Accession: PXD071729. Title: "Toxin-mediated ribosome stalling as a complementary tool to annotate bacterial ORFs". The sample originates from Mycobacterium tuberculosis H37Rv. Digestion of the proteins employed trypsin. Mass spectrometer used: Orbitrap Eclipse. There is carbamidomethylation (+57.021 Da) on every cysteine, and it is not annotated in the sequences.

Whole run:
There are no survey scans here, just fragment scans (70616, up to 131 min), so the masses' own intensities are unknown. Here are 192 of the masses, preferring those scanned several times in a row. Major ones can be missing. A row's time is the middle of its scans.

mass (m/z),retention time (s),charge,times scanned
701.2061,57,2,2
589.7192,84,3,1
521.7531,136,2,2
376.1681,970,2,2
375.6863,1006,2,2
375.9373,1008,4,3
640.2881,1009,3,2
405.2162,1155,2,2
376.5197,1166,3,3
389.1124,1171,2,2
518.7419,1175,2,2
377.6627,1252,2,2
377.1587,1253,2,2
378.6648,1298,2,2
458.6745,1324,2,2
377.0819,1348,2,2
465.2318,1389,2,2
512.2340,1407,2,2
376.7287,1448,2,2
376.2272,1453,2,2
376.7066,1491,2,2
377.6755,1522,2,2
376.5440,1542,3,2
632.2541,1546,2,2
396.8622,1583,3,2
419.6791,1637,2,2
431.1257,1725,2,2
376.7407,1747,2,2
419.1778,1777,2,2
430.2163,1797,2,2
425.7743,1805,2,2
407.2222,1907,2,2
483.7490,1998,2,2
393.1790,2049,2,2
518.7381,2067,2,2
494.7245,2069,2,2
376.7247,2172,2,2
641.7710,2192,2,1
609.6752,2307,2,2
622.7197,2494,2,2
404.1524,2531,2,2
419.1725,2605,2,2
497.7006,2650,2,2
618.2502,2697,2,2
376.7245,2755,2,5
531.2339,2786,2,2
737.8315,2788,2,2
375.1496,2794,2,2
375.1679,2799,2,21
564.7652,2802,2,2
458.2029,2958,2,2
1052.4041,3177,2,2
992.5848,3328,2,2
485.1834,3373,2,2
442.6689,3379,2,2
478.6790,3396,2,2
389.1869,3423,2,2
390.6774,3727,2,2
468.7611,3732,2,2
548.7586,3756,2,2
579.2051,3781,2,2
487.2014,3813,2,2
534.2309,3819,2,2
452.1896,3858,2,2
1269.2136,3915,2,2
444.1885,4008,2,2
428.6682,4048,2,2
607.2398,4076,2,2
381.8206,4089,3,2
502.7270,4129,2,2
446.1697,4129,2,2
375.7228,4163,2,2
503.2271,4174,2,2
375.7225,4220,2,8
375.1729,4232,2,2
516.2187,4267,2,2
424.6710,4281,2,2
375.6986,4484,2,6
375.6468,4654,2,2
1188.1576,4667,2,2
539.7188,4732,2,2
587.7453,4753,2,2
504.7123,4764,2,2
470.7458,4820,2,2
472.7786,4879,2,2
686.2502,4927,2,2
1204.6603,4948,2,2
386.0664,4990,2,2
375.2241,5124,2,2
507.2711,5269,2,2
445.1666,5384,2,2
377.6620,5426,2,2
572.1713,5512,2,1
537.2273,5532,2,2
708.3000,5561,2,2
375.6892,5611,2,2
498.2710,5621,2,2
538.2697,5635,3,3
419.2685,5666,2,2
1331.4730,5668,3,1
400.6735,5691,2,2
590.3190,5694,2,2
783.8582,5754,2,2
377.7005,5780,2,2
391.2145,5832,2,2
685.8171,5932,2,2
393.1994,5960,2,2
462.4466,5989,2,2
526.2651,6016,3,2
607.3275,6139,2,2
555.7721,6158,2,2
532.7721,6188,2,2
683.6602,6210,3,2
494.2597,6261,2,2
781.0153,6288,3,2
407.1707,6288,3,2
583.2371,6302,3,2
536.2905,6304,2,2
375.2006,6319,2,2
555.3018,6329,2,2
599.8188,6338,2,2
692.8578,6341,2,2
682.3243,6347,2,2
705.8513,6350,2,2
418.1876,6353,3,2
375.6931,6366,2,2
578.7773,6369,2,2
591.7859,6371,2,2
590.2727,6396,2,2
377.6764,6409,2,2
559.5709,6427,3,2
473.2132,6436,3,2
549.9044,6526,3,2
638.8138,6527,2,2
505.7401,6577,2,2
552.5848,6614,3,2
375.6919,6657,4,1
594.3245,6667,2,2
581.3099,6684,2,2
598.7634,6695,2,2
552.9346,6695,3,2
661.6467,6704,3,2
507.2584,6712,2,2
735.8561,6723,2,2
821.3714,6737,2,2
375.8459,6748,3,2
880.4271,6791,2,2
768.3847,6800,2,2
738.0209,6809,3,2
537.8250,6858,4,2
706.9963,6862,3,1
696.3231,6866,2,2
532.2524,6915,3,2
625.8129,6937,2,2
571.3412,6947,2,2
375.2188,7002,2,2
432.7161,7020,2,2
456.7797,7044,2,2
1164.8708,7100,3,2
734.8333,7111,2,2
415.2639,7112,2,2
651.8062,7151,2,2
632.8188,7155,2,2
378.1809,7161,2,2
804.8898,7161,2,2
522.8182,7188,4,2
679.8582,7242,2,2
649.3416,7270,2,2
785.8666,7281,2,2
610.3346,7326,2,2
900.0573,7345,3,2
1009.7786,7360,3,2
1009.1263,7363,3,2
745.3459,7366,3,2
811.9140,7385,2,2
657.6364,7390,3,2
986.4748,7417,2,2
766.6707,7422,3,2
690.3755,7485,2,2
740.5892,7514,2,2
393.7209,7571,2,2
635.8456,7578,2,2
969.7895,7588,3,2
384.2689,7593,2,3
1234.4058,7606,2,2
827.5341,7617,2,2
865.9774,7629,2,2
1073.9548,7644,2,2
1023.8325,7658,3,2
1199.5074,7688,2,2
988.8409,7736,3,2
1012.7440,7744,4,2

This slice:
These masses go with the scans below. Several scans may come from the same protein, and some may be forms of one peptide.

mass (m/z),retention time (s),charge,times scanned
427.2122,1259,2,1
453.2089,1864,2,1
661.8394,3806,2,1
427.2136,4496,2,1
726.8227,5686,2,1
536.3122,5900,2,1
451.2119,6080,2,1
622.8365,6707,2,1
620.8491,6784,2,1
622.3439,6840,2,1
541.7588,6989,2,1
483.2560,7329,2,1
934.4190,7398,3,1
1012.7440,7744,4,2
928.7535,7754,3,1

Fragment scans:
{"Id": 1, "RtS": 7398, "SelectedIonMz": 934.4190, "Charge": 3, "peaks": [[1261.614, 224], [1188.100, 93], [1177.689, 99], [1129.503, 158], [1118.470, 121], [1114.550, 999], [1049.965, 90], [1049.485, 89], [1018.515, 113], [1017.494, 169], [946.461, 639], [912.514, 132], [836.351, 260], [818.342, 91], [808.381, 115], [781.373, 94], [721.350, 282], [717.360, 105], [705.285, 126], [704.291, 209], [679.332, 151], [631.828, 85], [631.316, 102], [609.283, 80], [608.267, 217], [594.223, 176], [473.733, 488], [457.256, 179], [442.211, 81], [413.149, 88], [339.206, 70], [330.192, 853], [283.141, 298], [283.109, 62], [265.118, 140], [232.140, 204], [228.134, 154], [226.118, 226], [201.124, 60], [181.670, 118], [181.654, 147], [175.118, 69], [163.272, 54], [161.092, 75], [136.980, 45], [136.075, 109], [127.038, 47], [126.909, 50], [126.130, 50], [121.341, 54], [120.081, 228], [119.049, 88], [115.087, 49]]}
Candidates, best first:
#1 EYEPGQPGM(ox)YELEFPAPQLSSSDGR with an M+1 precursor (0.85)
#2 none of these (0.15)
Peak assignments: y11 1114.550, y9 946.461, y9²⁺ 473.733, int(PGQ) 283.141, y7 721.350, immonium F 120.081, int(QP) 226.118, y12 1261.614, y6 608.267, b6 704.291, y2 232.140, int(PGM(ox)YE) 594.223, y10 1017.494, a2 265.118, y15-NH3²⁺ 808.381, immonium Y 136.075, y12²⁺ 631.316, int(PQL) 339.206, y1 175.118, int(LS) 201.124

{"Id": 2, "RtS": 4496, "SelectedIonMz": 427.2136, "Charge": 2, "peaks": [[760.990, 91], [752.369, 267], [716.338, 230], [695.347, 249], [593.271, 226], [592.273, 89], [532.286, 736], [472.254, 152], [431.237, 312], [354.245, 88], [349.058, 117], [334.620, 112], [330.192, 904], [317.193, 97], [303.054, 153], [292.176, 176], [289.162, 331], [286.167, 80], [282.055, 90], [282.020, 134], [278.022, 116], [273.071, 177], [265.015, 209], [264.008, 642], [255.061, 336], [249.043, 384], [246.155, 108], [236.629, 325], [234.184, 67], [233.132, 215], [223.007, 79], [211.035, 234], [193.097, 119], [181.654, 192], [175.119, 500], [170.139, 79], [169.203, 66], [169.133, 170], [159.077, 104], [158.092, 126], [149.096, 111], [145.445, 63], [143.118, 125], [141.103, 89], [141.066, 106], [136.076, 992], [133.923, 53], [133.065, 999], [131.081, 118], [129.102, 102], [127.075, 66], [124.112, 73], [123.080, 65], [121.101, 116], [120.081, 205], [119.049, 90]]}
Candidates, best first:
#1 TGYTNAAR (0.99)
Peak assignments: immonium Y 136.076, y5 532.286, y1 175.119, y4 431.237, y7 752.369, y6 695.347, y1-NH3 158.092, a2 131.081, y2 246.155, b2-H2O 141.066, b2 159.077, y3 317.193

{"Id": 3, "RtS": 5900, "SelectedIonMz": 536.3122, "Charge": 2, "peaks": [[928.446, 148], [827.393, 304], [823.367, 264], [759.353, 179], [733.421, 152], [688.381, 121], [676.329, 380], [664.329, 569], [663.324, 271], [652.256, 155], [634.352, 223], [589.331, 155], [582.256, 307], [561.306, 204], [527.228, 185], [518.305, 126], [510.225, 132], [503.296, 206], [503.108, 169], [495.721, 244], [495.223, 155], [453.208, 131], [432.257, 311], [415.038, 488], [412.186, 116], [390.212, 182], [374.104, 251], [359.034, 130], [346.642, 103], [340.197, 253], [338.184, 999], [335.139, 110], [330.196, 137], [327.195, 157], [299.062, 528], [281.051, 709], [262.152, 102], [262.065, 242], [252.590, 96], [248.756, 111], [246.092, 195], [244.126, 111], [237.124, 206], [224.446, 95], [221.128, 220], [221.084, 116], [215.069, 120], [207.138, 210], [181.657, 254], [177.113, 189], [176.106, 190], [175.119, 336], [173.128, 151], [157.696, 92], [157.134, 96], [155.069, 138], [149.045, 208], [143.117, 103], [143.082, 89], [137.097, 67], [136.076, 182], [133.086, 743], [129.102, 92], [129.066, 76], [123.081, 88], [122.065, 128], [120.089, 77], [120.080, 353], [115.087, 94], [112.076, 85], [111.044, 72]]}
Candidates, best first: not identified

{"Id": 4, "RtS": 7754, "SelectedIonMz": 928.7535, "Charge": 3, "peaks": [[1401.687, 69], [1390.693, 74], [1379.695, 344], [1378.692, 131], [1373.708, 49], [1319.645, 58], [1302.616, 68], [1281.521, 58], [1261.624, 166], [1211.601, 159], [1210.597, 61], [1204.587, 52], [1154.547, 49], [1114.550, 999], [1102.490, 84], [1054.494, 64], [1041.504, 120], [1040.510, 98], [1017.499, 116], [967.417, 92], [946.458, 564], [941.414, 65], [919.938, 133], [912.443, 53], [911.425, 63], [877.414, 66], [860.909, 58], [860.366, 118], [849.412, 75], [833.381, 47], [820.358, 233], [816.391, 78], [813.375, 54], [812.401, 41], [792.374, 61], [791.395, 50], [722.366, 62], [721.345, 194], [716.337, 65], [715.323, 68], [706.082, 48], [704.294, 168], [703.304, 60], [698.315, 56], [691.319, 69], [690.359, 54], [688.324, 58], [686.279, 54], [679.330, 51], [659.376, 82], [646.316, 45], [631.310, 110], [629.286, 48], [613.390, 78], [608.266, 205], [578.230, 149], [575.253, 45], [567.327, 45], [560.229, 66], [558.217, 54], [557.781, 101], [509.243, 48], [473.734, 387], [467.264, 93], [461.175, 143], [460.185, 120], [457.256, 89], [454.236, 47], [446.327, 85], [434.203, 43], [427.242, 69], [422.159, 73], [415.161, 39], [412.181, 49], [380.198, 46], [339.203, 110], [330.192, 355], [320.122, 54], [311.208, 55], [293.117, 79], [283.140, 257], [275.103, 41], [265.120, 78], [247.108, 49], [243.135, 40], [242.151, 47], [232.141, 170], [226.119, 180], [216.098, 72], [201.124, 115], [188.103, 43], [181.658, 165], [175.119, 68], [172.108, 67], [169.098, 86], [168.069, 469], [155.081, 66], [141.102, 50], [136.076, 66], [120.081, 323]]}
Candidates, best first:
#1 EYEPGQPGMYELEFPAPQLSSSDGR (0.99)
Peak assignments: y11 1114.550, y9 946.458, y9²⁺ 473.734, immonium F 120.081, int(PGQ) 283.140, y6 608.266, y7 721.345, y2 232.141, b6 704.294, y12 1261.624, int(PGMYE) 578.230, y10 1017.499, int(PQL) 339.203, y12²⁺ 631.310, y11²⁺ 557.781, b2 293.117, a2 265.120, y8 849.412, b3 422.159, int(PGMYEL) 691.319, y1 175.119, immonium Y 136.076, b11 1281.521, b5-H2O 558.217, b6-H2O 686.279, y10²⁺ 509.243, y4 434.203, b2-H2O 275.103

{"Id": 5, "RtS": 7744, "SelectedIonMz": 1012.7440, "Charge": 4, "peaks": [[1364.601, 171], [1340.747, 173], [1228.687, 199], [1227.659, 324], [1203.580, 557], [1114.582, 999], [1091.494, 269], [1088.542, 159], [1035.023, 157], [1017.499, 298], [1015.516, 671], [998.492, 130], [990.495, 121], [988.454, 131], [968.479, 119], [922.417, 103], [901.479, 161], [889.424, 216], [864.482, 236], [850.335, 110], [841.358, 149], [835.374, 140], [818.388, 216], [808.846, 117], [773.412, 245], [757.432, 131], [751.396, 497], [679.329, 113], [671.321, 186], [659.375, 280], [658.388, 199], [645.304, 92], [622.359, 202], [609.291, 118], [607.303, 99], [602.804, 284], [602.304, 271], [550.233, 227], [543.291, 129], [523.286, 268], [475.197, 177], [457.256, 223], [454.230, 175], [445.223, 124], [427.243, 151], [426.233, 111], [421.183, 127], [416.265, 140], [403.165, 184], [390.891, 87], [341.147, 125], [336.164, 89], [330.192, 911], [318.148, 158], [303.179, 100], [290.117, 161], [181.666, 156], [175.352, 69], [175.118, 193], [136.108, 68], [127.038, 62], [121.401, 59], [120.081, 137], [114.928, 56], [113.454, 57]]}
Candidates, best first:
#1 AAM(ox)ANPVFAQITAEPSAM(ox)FPSDNGEQLIVNQDELLQR (0.90)
Peak assignments: y9 1114.582, y8 1015.516, y10 1227.659, b10 1017.499, y6 773.412, int(PSAM(ox)F) 550.233, b8 818.388, b9 889.424, y5 658.388, y1 175.118, b7 671.321, int(PSAM(ox)) 403.165, b5 475.197, y11 1340.747, b3 290.117, y7 901.479, y3 416.265, immonium F 120.081, y8-NH3 998.492, int(PVFAQ) 543.291, y2 303.179

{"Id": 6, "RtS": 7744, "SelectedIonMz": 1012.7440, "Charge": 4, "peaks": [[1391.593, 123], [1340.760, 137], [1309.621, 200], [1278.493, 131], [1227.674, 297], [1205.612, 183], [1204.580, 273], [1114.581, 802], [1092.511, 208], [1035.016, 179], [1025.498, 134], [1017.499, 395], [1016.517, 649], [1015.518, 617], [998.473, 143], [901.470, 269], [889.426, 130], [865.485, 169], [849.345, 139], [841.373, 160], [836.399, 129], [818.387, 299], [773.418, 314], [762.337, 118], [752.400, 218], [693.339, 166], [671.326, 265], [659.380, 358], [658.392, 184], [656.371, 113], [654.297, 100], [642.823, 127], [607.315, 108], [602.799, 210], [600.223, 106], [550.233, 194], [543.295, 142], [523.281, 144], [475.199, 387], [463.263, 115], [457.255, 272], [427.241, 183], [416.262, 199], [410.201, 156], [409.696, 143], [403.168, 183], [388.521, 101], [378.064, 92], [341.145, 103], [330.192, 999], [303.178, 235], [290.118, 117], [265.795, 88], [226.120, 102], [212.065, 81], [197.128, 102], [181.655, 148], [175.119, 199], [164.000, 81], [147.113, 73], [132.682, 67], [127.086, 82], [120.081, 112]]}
The same precursor as scan 5 and at about the same time. The peaks in common include scan 5's y3, y5, y6, y7, y8, y9, y10 and y11.
Candidates, best first:
#1 AAM(ox)ANPVFAQITAEPSAM(ox)FPSDNGEQLIVNQDELLQR (0.90)
Peak assignments: y9 1114.581, y8 isotope 1016.517, y8 1015.518, b5 475.199, y6 773.418, b8 818.387, y10 1227.674, y7 901.470, b7 671.326, y2 303.178, y1 175.119, y3 416.262, int(PSAM(ox)F) 550.233, y5 658.392, int(PSAM(ox)) 403.168, int(PVFAQ) 543.295, y11 1340.760, b9 889.426, b3 290.118, immonium F 120.081, int(PSDNGE) 600.223, b3-CH4SO 226.120, int(PV) 197.128, b7-NH3 654.297

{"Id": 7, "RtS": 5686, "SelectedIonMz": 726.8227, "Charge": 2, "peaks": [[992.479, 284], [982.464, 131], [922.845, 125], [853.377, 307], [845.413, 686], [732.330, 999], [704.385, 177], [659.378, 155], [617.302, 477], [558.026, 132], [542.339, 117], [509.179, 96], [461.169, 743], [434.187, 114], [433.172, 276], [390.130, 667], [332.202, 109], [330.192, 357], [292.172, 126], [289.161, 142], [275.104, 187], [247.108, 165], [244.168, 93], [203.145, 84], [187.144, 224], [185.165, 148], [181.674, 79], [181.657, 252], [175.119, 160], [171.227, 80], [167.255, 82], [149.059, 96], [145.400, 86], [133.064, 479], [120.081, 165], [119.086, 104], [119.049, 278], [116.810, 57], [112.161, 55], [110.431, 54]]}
Candidates, best first:
#1 (pyro)-QYDAFIDAQENR (0.99)
Peak assignments: y6 732.330, b4 461.169, y7 845.413, b3 390.130, y5 617.302, y8 992.479, a4 433.172, b2 275.104, a2 247.108, immonium F 120.081, y1 175.119, y2 289.161

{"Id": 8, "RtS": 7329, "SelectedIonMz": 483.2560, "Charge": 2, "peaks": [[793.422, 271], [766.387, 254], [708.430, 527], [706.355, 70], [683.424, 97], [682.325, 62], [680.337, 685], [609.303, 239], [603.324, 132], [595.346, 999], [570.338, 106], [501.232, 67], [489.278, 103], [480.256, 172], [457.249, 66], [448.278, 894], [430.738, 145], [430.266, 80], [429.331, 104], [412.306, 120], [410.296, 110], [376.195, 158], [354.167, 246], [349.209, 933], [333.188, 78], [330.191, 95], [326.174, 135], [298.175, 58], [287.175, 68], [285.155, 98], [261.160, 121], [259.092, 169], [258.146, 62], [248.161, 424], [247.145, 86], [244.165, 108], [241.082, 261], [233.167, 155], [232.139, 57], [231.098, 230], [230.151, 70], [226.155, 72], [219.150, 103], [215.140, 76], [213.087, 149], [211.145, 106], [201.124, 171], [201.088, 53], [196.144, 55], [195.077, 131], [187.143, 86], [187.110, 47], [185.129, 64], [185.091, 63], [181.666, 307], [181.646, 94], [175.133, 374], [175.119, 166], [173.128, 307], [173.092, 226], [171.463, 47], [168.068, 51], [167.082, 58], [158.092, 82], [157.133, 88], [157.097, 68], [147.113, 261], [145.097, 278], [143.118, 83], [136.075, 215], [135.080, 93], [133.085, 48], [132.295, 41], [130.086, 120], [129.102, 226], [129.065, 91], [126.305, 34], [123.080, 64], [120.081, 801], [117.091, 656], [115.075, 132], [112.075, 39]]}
Candidates, best first:
#1 TAIAEFTGR (0.99)
Peak assignments: immonium F 120.081, y6 680.337, a2 145.097, y7 793.422, y5 609.303, b2 173.092, y4 480.256, y1 175.119, y1-NH3 158.092, y3 333.188, y2 232.139
Further peaks fit a co-eluting peptide: EELFVTTK/2 at m/z 483.76, with y1 147.113, y2 248.161, b2 259.092, y3 349.209, y4 448.278, y5 595.346, y6 708.430

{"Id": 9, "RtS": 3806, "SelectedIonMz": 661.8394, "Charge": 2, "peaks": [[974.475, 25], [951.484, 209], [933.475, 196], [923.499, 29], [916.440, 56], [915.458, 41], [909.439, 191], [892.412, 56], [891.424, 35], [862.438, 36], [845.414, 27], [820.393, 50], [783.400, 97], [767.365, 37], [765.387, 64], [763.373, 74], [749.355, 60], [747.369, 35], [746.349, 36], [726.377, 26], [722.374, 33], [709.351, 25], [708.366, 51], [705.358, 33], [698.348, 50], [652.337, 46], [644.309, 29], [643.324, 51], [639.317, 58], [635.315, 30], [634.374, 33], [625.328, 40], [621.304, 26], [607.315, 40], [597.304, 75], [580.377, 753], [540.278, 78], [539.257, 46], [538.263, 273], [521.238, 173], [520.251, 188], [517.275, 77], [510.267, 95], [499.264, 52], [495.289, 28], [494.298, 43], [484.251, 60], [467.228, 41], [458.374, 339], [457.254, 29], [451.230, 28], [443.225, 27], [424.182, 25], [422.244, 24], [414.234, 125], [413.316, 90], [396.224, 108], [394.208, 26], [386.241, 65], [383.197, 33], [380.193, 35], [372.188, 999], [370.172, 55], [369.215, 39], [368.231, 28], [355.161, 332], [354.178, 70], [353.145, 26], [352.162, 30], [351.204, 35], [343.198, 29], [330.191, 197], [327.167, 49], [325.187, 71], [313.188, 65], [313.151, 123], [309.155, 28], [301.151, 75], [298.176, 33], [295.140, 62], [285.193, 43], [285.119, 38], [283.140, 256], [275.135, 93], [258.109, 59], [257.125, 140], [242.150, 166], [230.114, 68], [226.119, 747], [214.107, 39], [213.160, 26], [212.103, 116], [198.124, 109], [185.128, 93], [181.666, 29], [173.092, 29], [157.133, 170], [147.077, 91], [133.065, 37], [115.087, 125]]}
Candidates, best first:
#1 ALGATPNTGPAPQGA (0.99)
Peak assignments: y4 372.188, int(GPA) 226.119, y4-NH3 355.161, int(PNTGPA) 538.263, int(PQG) 283.140, b11 951.484, b11-H2O 933.475, y10 909.439, a2 157.133, b3 242.150, y3-H2O 257.125, b5 414.234, int(TPN) 313.151, int(GAT-H2O) 212.103, b5-H2O 396.224, b9 783.400, y3 275.135, b2 185.128, y2 147.077, y6 540.278, y7 597.304, y4-H2O 354.178, int(GAT) 230.114, b4 313.188, a5 386.241, b9-H2O 765.387, int(TPN-H2O) 295.140, y3-NH3 258.109, y10-NH3 892.412, int(PNTG) 370.172, b8-H2O 708.366, y8 698.348, int(GATP) 327.167, a4 285.193, int(PNTGP) 467.228, b7-H2O 607.315, b7 625.328, b10-H2O 862.438, y10-H2O 891.424, a11 923.499, int(LGAT) 343.198, int(PAPQG) 451.230, y5 443.225, int(PAPQ) 394.208, b8 726.377, b8-NH3 709.351

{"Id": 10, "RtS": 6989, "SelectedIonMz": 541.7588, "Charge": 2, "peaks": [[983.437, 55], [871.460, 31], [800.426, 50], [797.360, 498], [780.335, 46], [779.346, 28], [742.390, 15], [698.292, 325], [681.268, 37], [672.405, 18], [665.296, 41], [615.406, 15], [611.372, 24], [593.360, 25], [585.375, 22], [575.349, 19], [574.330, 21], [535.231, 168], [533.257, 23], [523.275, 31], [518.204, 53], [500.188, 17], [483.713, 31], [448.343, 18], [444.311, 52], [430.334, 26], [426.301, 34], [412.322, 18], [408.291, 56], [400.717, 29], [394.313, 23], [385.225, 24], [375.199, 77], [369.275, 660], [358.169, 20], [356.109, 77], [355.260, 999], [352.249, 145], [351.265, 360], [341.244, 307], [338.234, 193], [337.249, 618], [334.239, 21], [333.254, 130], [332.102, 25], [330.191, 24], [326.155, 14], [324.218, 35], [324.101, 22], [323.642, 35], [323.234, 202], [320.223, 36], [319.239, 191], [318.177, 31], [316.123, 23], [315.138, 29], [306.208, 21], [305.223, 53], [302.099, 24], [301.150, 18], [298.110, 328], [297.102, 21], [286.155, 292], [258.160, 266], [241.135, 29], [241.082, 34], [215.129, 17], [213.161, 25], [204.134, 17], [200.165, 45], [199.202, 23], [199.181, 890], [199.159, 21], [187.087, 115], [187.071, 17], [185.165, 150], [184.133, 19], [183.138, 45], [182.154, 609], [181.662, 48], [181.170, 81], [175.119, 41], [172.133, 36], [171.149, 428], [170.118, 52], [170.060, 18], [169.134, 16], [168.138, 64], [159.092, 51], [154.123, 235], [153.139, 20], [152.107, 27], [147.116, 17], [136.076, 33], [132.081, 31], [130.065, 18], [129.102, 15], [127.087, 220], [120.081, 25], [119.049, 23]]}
Candidates, best first:
#1 VWVYCGNGK (0.99)
Peak assignments: y7 797.360, y6 698.292, b2 286.155, a2 258.160, y5 535.231, y4 375.199, y8 983.437, y5-NH3 518.204, immonium W 159.092, y7-NH3 780.335, y6-NH3 681.268, immonium Y 136.076, y3 318.177, y8-NH3²⁺ 483.713, b3 385.225, y4-NH3 358.169, y3-NH3 301.150, y2 204.134, y1-H2O 129.102

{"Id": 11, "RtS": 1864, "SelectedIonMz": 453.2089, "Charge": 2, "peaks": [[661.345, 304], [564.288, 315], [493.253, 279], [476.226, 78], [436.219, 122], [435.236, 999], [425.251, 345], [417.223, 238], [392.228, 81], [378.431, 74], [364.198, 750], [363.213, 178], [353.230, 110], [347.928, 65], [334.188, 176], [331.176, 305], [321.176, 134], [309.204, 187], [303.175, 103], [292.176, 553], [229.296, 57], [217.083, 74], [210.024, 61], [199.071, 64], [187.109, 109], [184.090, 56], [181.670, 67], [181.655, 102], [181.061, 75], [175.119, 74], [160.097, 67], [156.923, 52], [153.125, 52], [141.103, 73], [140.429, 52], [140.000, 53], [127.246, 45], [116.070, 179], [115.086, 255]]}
Candidates, best first:
#1 EDPAW(kyn)QR (0.90)
Peak assignments: y4 564.288, y5²⁺ 331.176, y5 661.345, y3 493.253, y2 303.175, y3-NH3 476.226, y1 175.119, a2 217.083

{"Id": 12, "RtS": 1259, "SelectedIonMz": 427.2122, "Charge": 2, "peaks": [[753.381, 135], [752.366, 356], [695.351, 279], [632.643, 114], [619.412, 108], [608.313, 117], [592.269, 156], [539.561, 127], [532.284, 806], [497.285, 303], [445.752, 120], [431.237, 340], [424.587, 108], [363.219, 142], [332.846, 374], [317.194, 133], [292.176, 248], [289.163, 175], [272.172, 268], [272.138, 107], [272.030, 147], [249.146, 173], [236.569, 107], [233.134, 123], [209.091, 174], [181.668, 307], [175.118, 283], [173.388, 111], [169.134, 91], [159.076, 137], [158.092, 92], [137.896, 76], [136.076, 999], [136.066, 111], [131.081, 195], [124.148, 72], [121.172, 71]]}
Same precursor as scan 2, but 54 min earlier. Recurring here: that scan's b2, y1, y3, y4, y5, y6 and y7.
Candidates, best first:
#1 TGYTNAAR (0.99)
Peak assignments: immonium Y 136.076, y5 532.284, y7 752.366, y4 431.237, y1 175.118, y6 695.351, a2 131.081, b2 159.076, y3 317.194, y1-NH3 158.092

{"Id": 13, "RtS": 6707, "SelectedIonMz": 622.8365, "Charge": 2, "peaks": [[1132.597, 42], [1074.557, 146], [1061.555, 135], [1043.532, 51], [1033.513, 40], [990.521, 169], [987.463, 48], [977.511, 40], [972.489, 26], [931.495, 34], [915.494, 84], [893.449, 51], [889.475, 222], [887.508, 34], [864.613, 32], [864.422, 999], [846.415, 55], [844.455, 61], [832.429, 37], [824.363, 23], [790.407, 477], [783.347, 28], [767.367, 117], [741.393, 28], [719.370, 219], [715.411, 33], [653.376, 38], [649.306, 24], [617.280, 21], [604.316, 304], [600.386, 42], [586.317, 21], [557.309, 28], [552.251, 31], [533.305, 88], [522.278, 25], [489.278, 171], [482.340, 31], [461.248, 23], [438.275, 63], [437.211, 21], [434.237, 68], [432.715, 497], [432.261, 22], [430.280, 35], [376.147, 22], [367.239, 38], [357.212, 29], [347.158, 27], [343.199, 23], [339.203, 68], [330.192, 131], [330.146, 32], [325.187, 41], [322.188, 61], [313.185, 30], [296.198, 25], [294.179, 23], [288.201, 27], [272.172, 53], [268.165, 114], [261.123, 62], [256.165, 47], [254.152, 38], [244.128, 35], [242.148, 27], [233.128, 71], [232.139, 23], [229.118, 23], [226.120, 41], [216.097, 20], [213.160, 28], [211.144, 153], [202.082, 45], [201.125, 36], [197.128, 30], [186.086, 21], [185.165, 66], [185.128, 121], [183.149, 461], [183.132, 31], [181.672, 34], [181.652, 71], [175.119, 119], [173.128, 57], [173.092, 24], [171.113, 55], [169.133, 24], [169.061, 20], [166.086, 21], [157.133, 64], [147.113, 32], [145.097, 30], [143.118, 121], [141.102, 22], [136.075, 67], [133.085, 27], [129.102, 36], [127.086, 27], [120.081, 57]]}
Candidates, best first:
#1 AVPIPYN(deam)GSVAR (0.99)
Peak assignments: y8 864.422, y8²⁺ 432.715, y5 489.278, y10 1074.557, a2 143.118, y1 175.119, y7 767.367, b3 268.165, immonium Y 136.075, y8-H2O 846.415, b2 171.113, int(GSV-H2O) 226.120, y9 977.511, int(GSV) 244.128, int(PYN(deam)) 376.147, y4 432.261

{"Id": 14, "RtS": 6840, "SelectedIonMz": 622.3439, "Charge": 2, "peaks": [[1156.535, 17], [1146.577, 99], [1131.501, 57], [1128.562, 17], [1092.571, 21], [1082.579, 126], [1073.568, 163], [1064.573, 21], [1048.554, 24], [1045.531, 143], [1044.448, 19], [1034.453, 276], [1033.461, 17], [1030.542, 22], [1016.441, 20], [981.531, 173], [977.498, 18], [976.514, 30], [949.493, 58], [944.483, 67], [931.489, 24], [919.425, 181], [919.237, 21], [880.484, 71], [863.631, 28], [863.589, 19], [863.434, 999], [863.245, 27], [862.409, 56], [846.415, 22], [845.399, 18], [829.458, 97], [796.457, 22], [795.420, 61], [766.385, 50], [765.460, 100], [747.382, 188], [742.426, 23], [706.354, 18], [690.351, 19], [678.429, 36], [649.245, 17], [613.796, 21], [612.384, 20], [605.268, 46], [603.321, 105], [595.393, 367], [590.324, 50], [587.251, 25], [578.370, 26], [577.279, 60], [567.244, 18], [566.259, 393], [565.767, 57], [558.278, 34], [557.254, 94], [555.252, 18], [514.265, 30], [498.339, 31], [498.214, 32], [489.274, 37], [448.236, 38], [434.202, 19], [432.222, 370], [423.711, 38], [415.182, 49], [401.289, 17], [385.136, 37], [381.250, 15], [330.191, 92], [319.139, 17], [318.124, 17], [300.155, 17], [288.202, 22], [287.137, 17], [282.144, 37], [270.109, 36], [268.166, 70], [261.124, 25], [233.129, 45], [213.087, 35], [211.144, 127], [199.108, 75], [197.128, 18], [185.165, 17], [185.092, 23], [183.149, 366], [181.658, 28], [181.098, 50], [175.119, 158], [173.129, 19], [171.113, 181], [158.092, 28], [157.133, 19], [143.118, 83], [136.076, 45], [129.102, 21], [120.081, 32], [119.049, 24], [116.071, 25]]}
Against scan 13, this peptide measures about 0.99 Da lighter. The peaks in common include scan 13's b2, b3, y1 and y5. Shifted by that mass, divided by the ion's charge: that scan's y7 to 766.385, y8 to 863.434, y8²⁺ to 432.222, y9 to 976.514, y10 to 1073.568.
Candidates, best first:
#1 AVPIPYNGSVAR (0.99)
Peak assignments: y8 863.434, y8²⁺ 432.222, b2 171.113, y10 1073.568, y1 175.119, y6 603.321, a2 143.118, b3 268.166, y7 766.385, immonium Y 136.076, y8-NH3²⁺ 423.711, y5 489.274, y9 976.514, y1-NH3 158.092, y8-NH3 846.415, b4 381.250

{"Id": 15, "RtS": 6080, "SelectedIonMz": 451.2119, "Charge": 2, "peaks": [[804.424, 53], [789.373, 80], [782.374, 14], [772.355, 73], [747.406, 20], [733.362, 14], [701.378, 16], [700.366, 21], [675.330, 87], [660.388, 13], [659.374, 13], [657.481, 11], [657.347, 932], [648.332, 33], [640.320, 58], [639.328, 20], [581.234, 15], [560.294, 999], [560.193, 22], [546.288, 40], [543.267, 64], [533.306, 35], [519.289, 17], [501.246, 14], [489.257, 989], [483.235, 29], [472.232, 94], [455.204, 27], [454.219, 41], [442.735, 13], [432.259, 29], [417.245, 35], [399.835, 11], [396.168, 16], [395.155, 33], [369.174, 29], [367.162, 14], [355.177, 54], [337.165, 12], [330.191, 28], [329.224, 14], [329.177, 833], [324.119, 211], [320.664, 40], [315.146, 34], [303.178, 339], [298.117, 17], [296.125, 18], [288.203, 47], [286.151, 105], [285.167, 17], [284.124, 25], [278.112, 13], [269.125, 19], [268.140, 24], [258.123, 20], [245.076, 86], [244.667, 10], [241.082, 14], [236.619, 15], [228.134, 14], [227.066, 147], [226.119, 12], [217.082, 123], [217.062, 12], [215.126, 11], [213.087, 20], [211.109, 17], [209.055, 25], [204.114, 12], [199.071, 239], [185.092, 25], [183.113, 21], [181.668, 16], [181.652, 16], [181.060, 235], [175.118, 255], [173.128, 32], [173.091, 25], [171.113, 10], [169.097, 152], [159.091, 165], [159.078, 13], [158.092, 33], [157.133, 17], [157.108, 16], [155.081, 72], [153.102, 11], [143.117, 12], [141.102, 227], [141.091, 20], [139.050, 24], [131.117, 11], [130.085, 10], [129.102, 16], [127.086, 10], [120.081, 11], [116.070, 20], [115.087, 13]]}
Relative to scan 11, the neutral mass is about 3.99 Da lighter. Shared peaks include that scan's y1 and y2. Shifted by that mass, divided by the ion's charge: scan 11's y3 to 489.257, y4 to 560.294, y5 to 657.347, y5²⁺ to 329.177.
Candidates, best first:
#1 EDPAWQR (0.99)
Peak assignments: y4 560.294, y3 489.257, y5 657.347, y5²⁺ 329.177, y2 303.178, y1 175.118, int(PA-CO) 141.102, b3-H2O 324.119, immonium W 159.091, int(PA) 169.097, b2-H2O 227.066, a2 217.082, y2-NH3 286.151, y3-NH3 472.232, b2 245.076, y4-NH3 543.267, y5-NH3 640.320, int(PAW) 355.177, y5-NH3²⁺ 320.664, int(WQ) 315.146, b4-H2O 395.155, y1-NH3 158.092, int(PAWQ) 483.235, int(DPA) 284.124, int(DP-CO) 185.092, int(DP) 213.087, int(AW) 258.123, y2-H2O 285.167, y1-H2O 157.108, b5-H2O 581.234
Further peaks fit a co-eluting peptide: LNEEELR/2 at m/z 451.73, with b2 228.134, y2 288.203, y3 417.245, y4 546.288, y5 675.330, y6 789.373

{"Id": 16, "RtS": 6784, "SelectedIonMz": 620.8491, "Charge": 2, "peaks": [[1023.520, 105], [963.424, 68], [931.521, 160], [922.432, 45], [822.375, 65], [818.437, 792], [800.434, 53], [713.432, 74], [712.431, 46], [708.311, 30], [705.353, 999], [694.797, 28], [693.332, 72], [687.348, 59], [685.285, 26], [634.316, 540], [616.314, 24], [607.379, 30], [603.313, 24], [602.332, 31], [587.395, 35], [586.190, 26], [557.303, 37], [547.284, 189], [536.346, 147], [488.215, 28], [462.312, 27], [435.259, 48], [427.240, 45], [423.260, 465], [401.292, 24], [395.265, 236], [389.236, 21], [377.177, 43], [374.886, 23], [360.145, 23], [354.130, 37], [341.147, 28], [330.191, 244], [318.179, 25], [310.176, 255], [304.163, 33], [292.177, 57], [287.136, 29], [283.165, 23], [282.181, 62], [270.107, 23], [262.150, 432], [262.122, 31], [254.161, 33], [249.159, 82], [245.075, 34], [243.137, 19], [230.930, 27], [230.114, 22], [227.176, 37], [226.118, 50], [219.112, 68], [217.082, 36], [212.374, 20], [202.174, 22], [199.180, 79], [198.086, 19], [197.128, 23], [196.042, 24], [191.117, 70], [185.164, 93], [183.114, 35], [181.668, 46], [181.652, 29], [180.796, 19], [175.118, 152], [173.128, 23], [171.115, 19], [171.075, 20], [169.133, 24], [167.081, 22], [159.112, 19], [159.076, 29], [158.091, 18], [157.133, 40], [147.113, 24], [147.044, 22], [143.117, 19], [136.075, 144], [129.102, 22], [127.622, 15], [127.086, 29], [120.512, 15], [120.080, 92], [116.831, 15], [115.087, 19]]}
Candidates, best first:
#1 (pyro)-QVVILASGLDSR (0.99)
Peak assignments: y7 705.353, y8 818.437, y6 634.316, b4 423.260, y2 262.150, b3 310.176, a4 395.265, y5 547.284, y9 931.521, y1 175.118, b5 536.346, int(IL-CO) 199.180, a3 282.181, y7-H2O 687.348, y8-H2O 800.434, y3 377.177, int(IL) 227.176, a2 183.114, b6 607.379, int(AS) 159.076, y1-NH3 158.091

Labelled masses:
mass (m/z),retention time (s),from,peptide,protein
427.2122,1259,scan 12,TGYTNAAR,dacB2
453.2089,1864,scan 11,EDPAW(kyn)QR,fbpA
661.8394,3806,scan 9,ALGATPNTGPAPQGA,fbpA
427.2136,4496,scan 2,TGYTNAAR,dacB2
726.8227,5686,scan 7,(pyro)-QYDAFIDAQENR,Conserved alanine and leucine rich protein (I6YA29)
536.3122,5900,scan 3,unknown,-
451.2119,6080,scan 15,EDPAWQR,fbpA
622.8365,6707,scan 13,AVPIPYN(deam)GSVAR,pimA
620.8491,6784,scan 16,(pyro)-QVVILASGLDSR,Rv0146 (or a close relative)
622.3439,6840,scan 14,AVPIPYNGSVAR,pimA
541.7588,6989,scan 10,VWVYCGNGK,fbpA
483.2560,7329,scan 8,TAIAEFTGR,manA
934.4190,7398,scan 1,EYEPGQPGM(ox)YELEFPAPQLSSSDGR with an M+1 precursor,Conserved alanine and leucine rich protein (I6YA29)
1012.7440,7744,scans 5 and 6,AAM(ox)ANPVFAQITAEPSAM(ox)FPSDNGEQLIVNQDELLQR,dacB2
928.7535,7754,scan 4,EYEPGQPGMYELEFPAPQLSSSDGR,Conserved alanine and leucine rich protein (I6YA29)

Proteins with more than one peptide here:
- Scans 1, 4 and 7: 2 peptides of Conserved alanine and leucine rich protein (Rv2714, I6YA29). These scans cover residues 12-36 and 277-288 of its 324 residues.
- Scans 2, 5, 6 and 12: 2 peptides of D-alanyl-D-alanine carboxypeptidase DacB2 (dacB2, I6Y204). These scans cover residues 186-222 and 231-238 of its 291 residues.
- Scans 9, 10, 11 and 15: 3 peptides of Diacylglycerol acyltransferase/mycolyltransferase Ag85A (fbpA, P9WQP3). These scans cover residues 227-233, 250-258 and 324-338 of its 338 residues.